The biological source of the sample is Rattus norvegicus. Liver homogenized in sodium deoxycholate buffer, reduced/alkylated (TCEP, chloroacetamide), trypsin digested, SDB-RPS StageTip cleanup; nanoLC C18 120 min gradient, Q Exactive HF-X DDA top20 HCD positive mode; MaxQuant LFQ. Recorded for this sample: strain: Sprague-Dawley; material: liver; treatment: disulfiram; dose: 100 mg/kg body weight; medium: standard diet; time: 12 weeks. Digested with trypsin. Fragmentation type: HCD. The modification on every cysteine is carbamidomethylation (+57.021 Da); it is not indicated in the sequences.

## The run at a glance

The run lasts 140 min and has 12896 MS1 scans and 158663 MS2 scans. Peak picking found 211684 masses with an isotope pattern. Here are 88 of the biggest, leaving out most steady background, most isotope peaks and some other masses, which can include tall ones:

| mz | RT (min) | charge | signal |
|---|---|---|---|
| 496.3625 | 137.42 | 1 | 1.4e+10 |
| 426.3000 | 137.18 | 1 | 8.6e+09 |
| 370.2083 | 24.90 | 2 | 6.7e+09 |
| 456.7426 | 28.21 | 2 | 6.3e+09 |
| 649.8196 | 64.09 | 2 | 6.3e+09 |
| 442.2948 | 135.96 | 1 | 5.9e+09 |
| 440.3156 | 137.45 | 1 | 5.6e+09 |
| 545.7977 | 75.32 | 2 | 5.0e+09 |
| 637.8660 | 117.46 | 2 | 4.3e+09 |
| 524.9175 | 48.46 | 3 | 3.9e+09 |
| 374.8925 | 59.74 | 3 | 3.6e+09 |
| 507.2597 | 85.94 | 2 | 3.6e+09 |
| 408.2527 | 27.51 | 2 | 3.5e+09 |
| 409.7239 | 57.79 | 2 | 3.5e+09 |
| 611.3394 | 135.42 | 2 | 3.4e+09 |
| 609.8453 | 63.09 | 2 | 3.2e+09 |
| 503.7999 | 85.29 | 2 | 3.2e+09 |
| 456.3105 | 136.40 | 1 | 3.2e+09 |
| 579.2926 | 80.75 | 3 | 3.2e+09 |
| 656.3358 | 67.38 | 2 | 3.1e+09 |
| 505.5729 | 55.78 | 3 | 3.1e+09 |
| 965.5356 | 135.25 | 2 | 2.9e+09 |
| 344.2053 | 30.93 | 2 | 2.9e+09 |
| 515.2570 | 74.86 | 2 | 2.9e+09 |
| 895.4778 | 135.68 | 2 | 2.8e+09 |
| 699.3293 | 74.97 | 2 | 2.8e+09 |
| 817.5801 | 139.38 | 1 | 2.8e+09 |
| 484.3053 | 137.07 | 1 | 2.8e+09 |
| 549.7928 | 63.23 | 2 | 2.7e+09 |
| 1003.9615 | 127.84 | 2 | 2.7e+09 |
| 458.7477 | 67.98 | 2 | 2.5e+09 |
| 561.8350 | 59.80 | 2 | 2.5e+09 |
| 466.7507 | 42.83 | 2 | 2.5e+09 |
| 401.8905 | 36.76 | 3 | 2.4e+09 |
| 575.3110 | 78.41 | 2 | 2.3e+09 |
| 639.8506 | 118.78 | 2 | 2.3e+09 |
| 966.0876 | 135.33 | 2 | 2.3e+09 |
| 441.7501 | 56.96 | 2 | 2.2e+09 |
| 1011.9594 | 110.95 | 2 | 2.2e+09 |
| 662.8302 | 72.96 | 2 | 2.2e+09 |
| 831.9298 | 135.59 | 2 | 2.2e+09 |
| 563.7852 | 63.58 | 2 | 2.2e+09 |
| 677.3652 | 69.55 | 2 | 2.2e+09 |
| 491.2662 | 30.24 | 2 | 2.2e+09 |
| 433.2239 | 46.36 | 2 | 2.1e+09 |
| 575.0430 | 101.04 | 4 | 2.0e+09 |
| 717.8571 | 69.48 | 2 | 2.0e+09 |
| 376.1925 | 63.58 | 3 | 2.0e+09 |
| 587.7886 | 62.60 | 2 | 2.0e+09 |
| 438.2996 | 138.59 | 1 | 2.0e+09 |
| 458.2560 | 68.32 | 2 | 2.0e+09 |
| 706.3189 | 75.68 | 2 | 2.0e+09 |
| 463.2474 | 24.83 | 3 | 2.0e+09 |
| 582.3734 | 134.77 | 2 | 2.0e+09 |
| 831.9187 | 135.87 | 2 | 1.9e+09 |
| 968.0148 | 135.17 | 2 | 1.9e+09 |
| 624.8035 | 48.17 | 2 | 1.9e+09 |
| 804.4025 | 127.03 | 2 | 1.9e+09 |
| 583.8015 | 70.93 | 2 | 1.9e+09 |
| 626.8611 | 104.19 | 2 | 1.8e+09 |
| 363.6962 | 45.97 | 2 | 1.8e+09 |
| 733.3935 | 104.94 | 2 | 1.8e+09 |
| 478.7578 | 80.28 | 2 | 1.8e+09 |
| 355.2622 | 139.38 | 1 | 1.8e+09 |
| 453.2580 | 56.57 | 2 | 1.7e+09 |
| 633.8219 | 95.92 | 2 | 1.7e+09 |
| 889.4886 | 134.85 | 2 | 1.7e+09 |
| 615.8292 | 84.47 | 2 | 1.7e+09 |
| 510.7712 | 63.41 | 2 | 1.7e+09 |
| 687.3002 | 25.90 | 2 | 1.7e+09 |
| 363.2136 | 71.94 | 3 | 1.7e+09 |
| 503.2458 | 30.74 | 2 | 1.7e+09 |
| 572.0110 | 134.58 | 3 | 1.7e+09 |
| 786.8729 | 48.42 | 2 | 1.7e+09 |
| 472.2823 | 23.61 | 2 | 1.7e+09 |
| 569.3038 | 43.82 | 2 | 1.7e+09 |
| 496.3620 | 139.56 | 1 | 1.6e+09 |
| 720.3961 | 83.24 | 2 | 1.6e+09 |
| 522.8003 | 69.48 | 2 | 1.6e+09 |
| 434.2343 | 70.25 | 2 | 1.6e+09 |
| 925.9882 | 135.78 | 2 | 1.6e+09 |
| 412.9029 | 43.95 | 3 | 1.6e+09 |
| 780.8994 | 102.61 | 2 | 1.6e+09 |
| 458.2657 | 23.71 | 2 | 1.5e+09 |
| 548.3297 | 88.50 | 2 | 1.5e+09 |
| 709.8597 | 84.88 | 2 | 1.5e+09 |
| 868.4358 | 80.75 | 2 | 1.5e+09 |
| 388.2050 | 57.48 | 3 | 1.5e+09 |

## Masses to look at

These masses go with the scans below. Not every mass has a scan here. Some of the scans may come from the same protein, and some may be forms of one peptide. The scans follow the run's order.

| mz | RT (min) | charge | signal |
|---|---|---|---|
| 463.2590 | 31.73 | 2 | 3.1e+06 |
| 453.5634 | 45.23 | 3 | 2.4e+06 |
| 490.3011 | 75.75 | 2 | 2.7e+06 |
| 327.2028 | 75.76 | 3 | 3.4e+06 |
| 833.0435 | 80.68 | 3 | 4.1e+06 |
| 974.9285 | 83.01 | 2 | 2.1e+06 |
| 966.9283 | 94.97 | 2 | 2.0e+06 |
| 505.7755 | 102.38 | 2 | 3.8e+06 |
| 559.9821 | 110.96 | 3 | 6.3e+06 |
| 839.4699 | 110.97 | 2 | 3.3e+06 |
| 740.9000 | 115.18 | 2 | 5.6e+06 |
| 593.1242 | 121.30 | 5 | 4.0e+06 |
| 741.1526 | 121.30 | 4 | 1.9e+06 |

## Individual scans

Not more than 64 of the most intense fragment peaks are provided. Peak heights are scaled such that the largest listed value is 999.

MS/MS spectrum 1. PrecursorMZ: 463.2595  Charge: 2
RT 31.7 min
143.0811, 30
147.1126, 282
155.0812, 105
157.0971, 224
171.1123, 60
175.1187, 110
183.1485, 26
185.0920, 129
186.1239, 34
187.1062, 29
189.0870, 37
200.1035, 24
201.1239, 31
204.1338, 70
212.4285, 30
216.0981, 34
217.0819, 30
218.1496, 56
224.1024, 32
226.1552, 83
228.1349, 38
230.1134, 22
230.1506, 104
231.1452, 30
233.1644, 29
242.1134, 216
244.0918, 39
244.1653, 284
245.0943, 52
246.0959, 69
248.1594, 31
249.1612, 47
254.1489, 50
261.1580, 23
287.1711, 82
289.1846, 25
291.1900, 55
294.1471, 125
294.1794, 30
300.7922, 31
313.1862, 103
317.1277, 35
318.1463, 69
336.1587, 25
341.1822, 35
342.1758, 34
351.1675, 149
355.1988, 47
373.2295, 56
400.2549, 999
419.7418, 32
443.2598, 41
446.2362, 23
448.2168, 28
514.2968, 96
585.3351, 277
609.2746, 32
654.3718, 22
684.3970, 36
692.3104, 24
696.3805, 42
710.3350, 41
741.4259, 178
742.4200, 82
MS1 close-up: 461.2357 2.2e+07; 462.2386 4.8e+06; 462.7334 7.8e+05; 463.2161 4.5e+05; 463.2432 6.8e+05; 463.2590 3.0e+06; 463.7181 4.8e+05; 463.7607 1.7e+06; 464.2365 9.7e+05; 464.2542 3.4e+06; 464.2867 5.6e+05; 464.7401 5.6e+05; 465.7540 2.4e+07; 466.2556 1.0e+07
Possible identities:
#1 SPGVAAAQPK 99%
Protein: Electrogenic aspartate/glutamate antiporter SLC25A12, mitochondrial (Slc25a12, F1LX07)
Marked peaks: y1 147.1126, a2 157.0971, b2 185.0920, b3-H2O 224.1024, y2-H2O 226.1552, internal GVA 228.1349, b3 242.1134, y2 244.1653, internal PGV 254.1489, a4 313.1862, b4 341.1822, internal AAAQ 342.1758, y3-NH3 355.1988, y9++ 419.7418, y4 443.2598, y5 514.2968, y6 585.3351, y7 684.3970, y8 741.4259

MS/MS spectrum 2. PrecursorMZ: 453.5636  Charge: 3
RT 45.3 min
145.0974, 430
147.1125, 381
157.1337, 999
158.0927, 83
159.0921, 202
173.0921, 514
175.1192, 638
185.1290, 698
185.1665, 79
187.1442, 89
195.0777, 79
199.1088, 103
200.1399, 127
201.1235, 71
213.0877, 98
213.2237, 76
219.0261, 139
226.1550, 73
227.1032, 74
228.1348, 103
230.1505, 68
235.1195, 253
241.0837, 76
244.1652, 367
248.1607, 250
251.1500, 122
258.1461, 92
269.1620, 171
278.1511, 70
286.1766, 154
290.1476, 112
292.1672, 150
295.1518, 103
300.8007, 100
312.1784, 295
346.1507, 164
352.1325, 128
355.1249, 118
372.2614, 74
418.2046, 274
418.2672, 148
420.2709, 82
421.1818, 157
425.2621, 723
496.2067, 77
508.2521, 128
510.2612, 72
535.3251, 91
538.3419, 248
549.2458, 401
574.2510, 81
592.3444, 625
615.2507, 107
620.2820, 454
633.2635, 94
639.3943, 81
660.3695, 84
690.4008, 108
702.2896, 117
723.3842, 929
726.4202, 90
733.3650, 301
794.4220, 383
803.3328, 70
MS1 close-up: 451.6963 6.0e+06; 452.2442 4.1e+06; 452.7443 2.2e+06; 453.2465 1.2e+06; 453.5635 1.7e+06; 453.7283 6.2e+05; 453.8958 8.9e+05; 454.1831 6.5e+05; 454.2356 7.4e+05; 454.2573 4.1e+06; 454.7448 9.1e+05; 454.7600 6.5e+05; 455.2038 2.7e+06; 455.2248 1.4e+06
Possible identities:
#1 HPEGPDSTILHR 99%
Protein: Formylglycine-generating enzyme (Sumf1, A6IBK9)
Marked peaks: y1-NH3 158.0927, y1 175.1192, b2 235.1195, y2-NH3 295.1518, y2 312.1784, b3-H2O 346.1507, b4 421.1818, y3 425.2621, internal PEGPD 496.2067, y4 538.3419, b6-H2O 615.2507, b6 633.2635, y5 639.3943, b7-H2O 702.2896, y6 726.4202, b8-H2O 803.3328

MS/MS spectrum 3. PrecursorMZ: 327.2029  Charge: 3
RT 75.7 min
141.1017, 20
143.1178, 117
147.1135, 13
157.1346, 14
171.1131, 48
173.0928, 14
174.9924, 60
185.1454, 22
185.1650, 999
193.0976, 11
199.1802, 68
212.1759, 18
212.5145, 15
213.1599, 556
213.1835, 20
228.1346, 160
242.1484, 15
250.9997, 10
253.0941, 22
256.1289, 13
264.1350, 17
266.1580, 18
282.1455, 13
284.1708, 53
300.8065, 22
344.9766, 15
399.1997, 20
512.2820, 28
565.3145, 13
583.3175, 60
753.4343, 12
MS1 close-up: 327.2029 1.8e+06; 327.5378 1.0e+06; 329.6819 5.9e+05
Possible identities:
#1 LIGLALDHK 90%
Protein: Solute carrier family 43, member 1 (Slc43a1, A0A8I6A4J7)
Marked peaks: y1 147.1135, a2 199.1802, y2 284.1708, y3 399.1997, y4 512.2820, y5-H2O 565.3145, y5 583.3175, y7 753.4343

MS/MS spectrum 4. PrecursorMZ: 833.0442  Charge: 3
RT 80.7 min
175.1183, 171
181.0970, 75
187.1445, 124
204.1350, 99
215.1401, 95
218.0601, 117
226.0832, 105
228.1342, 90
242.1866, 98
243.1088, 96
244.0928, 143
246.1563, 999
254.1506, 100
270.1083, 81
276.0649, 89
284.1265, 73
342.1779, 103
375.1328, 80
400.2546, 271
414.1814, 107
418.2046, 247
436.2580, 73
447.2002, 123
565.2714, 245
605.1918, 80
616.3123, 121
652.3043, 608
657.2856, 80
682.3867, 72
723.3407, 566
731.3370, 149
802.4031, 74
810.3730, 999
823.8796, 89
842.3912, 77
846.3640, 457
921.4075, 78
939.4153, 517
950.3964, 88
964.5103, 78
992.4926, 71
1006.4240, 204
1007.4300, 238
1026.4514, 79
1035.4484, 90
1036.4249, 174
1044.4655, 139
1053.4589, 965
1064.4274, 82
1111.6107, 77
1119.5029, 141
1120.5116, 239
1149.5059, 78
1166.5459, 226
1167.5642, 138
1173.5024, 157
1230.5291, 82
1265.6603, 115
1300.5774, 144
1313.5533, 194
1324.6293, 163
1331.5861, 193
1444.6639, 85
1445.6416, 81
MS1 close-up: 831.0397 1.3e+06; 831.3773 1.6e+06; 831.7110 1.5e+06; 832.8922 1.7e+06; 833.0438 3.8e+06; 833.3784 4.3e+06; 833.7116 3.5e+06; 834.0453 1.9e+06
Possible identities:
#1 IKDCVDDPTEGTLNESASFGDAR 99%
Protein: Solute carrier family 43, member 1 (Slc43a1, A0A8I6A4J7)
Marked peaks: y1 175.1183, y3++ 181.0970, internal TL-CO 187.1445, internal TL 215.1401, internal NE-H2O 226.0832, internal LN 228.1342, b2 242.1866, internal NE 244.0928, y2 246.1563, internal DC 276.0649, internal DCV 375.1328, y4 418.2046, y5 565.2714, b5 616.3123, y6 652.3043, b12-H2O++ 657.2856, y7 723.3407, b6 731.3370, y8 810.3730, b7 846.3640, y9-H2O 921.4075, y9 939.4153, b9-H2O 1026.4514, y10-H2O 1035.4484, y10-NH3 1036.4249, b9 1044.4655, y10 1053.4589, y11-NH3 1149.5059, y11 1166.5459, b10 1173.5024, b11 1230.5291, b12-H2O 1313.5533, b12 1331.5861, b13 1444.6639

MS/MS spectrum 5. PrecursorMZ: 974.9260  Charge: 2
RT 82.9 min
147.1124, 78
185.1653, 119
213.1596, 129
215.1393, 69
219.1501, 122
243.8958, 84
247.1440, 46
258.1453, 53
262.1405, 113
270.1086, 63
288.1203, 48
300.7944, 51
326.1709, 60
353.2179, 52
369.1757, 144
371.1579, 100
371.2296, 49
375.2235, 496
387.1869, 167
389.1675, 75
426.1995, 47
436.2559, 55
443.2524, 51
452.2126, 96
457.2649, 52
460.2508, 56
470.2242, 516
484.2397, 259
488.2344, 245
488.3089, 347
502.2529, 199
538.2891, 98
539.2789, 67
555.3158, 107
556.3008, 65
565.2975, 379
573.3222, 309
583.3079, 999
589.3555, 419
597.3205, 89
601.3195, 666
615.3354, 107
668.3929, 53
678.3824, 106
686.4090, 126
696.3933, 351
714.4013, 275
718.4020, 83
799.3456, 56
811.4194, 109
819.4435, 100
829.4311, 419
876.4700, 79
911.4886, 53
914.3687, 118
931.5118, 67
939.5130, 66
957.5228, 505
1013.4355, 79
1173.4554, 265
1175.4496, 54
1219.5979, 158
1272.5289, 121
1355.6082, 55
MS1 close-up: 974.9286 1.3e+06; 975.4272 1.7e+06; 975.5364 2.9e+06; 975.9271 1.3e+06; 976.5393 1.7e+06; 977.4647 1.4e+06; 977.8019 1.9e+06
Possible identities:
#1 VLESTM[Oxidation]VCVDNSEYMR 90%
Protein: 26S proteasome non-ATPase regulatory subunit 4 (Psmd4, Q9ESH1)
Marked peaks: a2 185.1653, b2 213.1596, y6 799.3456, y7 914.3687, y8 1013.4355, y9 1173.4554, y10 1272.5289

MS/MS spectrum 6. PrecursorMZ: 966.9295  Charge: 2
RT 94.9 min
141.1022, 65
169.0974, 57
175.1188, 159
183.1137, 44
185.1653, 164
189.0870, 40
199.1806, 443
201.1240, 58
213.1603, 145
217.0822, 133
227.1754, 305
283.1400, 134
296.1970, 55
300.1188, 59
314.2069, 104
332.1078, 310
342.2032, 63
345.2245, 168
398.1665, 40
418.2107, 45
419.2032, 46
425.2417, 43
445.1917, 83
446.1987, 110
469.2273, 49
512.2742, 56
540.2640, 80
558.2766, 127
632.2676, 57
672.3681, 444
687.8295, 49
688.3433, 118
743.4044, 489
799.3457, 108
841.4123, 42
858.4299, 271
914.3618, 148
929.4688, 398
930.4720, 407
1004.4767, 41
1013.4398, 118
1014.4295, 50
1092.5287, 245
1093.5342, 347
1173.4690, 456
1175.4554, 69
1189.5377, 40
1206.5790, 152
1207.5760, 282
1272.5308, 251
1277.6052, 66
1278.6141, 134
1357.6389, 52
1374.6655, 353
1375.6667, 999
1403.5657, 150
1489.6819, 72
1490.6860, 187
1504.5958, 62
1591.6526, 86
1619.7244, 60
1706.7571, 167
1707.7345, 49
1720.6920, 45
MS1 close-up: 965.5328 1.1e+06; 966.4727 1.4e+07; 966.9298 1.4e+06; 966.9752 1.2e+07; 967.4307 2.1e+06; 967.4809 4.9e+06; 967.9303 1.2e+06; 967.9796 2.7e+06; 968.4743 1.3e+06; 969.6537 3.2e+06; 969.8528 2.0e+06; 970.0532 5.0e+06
Against scan 5, the neutral mass is about 15.99 Da lighter. The peaks in common include that scan's b2, y6, y7, y8, y9 and y10.
Possible identities:
#1 VLESTMVCVDNSEYMR 99%
Protein: 26S proteasome non-ATPase regulatory subunit 4 (Psmd4, Q9ESH1)
Marked peaks: y1 175.1188, a2 185.1653, b2 213.1603, a3 314.2069, b3 342.2032, y3 469.2273, b5-H2O 512.2742, y6 799.3457, y7 914.3618, y8 1013.4398, y9 1173.4690, y10 1272.5308, y11 1403.5657, y12 1504.5958, y13 1591.6526, y14 1720.6920
Apparently also in the isolation window: LLSEDPANYADAPTEGIR/2 at m/z 966.47, with b2 227.1754, y3 345.2245, b5 558.2766, y6 672.3681, y7 743.4044, y8 858.4299, y9 929.4688, y10 1092.5287, b11 1189.5377, y11 1206.5790, y12 1277.6052, y13 1374.6655, y14 1489.6819

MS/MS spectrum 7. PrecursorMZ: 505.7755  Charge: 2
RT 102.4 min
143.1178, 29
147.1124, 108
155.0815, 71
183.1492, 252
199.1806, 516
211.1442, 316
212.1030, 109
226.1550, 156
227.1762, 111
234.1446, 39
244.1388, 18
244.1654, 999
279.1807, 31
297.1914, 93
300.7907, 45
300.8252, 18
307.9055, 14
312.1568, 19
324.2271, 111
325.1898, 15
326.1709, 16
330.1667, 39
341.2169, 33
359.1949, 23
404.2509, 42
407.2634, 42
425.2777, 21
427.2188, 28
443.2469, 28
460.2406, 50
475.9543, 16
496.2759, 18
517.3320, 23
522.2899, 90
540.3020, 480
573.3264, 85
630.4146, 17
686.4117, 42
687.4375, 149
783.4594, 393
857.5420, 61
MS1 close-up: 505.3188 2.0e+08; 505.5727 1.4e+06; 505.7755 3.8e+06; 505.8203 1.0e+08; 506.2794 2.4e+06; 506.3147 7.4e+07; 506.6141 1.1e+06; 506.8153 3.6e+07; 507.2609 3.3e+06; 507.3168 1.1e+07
Possible identities: no reliable match
A peptide near this m/z would explain some peaks: IIPLLTDPK/2 at m/z 505.32, with y1 147.1124, b2 227.1762, y2 244.1654, b3 324.2271, y3 359.1949, y4 460.2406, y5 573.3264, y6 686.4117, y7 783.4594

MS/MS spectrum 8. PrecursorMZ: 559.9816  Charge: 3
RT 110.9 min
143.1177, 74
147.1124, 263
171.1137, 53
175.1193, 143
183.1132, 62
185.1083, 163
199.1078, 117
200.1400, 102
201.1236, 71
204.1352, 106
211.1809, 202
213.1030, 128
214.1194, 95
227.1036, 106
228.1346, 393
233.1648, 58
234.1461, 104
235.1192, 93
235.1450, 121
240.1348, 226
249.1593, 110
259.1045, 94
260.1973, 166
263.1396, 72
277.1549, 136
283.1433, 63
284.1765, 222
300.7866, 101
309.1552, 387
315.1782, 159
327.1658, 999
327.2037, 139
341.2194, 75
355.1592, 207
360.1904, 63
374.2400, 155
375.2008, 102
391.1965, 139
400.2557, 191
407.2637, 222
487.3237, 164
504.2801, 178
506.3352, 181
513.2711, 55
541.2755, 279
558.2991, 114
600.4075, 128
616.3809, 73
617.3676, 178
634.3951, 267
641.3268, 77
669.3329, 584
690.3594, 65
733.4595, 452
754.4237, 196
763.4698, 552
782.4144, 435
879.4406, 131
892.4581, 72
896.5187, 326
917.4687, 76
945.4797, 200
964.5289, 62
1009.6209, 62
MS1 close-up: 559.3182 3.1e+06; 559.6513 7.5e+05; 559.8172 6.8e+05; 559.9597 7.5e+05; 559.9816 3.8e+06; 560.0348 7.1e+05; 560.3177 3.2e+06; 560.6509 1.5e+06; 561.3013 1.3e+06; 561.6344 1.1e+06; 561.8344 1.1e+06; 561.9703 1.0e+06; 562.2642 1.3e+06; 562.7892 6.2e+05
Possible identities:
#1 GTRPEQLYVQVFLK 99%
Protein: ER membrane protein complex subunit 1 (Emc1, D4A994)
Marked peaks: y1 147.1124, y3++ 204.1352, y2 260.1973, b3 315.1782, internal VQV 327.2037, internal PEQ 355.1592, internal QVF 375.2008, internal YVQ 391.1965, y3 407.2637, internal QLYV 504.2801, y4 506.3352, b5 541.2755, y5-NH3 617.3676, y5 634.3951, b6 669.3329, y6 733.4595, a7 754.4237, b7 782.4144, y7 896.5187, b8 945.4797, y8 1009.6209

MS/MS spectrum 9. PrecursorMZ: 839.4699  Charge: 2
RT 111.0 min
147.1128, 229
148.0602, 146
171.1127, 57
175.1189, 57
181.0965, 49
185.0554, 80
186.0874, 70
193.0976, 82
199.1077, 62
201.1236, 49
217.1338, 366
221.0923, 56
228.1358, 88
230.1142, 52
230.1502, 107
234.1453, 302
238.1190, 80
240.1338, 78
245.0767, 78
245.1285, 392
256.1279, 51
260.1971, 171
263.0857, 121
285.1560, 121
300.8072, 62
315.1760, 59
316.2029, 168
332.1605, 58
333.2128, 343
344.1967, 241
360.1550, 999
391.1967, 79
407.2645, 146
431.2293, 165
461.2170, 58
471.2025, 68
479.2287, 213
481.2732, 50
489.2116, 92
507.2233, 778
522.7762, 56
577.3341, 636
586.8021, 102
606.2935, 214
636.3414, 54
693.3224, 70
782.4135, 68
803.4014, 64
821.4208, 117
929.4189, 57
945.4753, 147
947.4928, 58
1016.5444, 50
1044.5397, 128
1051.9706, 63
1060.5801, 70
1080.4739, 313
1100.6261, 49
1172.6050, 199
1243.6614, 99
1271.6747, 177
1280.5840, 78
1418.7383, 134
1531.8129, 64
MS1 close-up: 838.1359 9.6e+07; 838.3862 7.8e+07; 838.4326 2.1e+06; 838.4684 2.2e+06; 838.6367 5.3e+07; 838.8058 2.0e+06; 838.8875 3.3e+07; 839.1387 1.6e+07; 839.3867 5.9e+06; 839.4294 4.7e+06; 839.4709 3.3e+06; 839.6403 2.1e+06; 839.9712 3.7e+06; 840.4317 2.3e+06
The same neutral mass as scan 8, at another charge and at about the same time. The peaks in common include that scan's b3, b7, b8, y1, y2 and y3.
Possible identities:
#1 GTRPEQLYVQVFLK 99%
Protein: ER membrane protein complex subunit 1 (Emc1, D4A994)
Marked peaks: y1 147.1128, y2 260.1971, b3 315.1760, y3 407.2645, b9++ 522.7762, b10++ 586.8021, b11++ 636.3414, b7 782.4135, b8 945.4753, a9 1016.5444, b9 1044.5397, b10 1172.6050, b11 1271.6747, b12 1418.7383, b13 1531.8129

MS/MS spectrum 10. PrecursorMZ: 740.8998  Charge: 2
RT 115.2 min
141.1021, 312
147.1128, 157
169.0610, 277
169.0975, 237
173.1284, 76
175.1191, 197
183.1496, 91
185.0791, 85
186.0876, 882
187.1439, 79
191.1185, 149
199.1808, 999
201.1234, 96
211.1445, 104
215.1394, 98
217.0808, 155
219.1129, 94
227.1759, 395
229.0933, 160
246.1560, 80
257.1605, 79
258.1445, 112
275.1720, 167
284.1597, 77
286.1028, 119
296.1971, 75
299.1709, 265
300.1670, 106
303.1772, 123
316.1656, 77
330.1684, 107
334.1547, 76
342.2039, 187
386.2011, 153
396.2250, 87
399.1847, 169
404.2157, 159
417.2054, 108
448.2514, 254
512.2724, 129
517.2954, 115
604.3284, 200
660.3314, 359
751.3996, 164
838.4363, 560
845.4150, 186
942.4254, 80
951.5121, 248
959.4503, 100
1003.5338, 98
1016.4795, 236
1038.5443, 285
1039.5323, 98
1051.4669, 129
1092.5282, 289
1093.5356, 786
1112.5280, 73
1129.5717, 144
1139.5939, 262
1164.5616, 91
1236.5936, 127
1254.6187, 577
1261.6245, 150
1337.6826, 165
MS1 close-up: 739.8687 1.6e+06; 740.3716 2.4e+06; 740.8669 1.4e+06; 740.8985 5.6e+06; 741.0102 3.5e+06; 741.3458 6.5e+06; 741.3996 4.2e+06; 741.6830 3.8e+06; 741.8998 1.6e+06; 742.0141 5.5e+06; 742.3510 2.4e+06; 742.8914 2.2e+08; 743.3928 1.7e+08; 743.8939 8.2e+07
Possible identities:
#1 LLDTSISFSLEQK 99%
Protein: ER membrane protein complex subunit 1 (Emc1, D4A994)
Marked peaks: y1 147.1128, a2 199.1808, b2 227.1759, y2-H2O 257.1605, y2-NH3 258.1445, y2 275.1720, internal LDT 330.1684, b3 342.2039, y3-H2O 386.2011, y3 404.2157, b5-H2O 512.2724, y4 517.2954, y5 604.3284, y6 751.3996, y7 838.4363, y8 951.5121, y9 1038.5443, y10 1139.5939, y11-H2O 1236.5936, y11 1254.6187

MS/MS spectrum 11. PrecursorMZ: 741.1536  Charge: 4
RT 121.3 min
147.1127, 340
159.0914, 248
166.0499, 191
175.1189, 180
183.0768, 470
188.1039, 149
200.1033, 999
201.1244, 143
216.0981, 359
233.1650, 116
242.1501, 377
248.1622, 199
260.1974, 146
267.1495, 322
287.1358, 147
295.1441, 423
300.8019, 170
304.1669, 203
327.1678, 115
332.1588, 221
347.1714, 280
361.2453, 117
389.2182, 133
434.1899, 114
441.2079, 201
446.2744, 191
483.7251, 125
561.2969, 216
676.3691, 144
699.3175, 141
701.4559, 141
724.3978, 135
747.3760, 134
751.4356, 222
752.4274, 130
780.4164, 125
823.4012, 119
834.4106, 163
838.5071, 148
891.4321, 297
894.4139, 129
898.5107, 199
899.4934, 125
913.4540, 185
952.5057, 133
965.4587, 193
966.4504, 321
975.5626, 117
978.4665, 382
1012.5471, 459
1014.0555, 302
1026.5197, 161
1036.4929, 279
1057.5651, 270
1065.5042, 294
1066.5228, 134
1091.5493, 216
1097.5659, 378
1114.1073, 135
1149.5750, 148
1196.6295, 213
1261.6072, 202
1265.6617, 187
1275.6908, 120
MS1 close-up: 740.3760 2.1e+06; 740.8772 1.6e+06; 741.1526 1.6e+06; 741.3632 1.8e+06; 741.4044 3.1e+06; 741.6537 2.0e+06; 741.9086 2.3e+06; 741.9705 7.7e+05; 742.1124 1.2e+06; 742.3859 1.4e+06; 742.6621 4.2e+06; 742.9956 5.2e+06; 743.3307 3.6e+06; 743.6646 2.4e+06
Possible identities:
#1 AQFFLQLSPGHYALLHYHHGAVTLLK 90%
Protein: ER membrane protein complex subunit 1 (Emc1, D4A994)
Marked peaks: y1 147.1127, b2-NH3 183.0768, b2 200.1033, y2 260.1974, b3 347.1714, internal FLQ 389.2182, y18+++ 676.3691, y7 701.4559, y13++ 751.4356, y8 838.5071, y9 975.5626, y18++ 1014.0555, y19++ 1057.5651, y20++ 1114.1073, y11 1275.6908
Apparently also in the isolation window: GHSHFVSDVVISSDGQFALSGSWDGTLR/4 at m/z 741.11, with y1 175.1189, y4 446.2744, y5 561.2969, y6 747.3760, y7 834.4106, y8 891.4321, y9 978.4665, b10 1065.5042, y10 1091.5493

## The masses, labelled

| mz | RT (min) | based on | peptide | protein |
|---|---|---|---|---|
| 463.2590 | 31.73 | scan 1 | SPGVAAAQPK | Slc25a12 |
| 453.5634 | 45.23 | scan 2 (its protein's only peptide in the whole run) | HPEGPDSTILHR | Sumf1 (rests on one peptide) |
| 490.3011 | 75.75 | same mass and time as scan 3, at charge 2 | LIGLALDHK | Slc43a1 |
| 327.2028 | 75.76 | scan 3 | LIGLALDHK | Slc43a1 |
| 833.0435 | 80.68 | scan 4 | IKDCVDDPTEGTLNESASFGDAR | Slc43a1 |
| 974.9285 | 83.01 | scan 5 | VLESTM[Oxidation]VCVDNSEYMR | Psmd4 |
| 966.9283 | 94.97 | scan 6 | VLESTMVCVDNSEYMR | Psmd4 |
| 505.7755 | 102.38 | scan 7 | unknown | - |
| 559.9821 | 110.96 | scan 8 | GTRPEQLYVQVFLK | Emc1 |
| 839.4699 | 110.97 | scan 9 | GTRPEQLYVQVFLK | Emc1 |
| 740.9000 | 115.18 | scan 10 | LLDTSISFSLEQK | Emc1 |
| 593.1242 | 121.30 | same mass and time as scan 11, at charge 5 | AQFFLQLSPGHYALLHYHHGAVTLLK | Emc1 |
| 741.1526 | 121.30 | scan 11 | AQFFLQLSPGHYALLHYHHGAVTLLK | Emc1 |

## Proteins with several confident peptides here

- Scans 3 and 4: 2 peptides of Solute carrier family 43, member 1 (Slc43a1, A0A8I6A4J7). These scans cover residues 278-286 and 423-445 of its 606 residues.
- Scans 8, 9, 10 and 11: 3 peptides of ER membrane protein complex subunit 1 (Emc1, D4A994). These scans cover residues 289-314 and 386-412 of its 993 residues.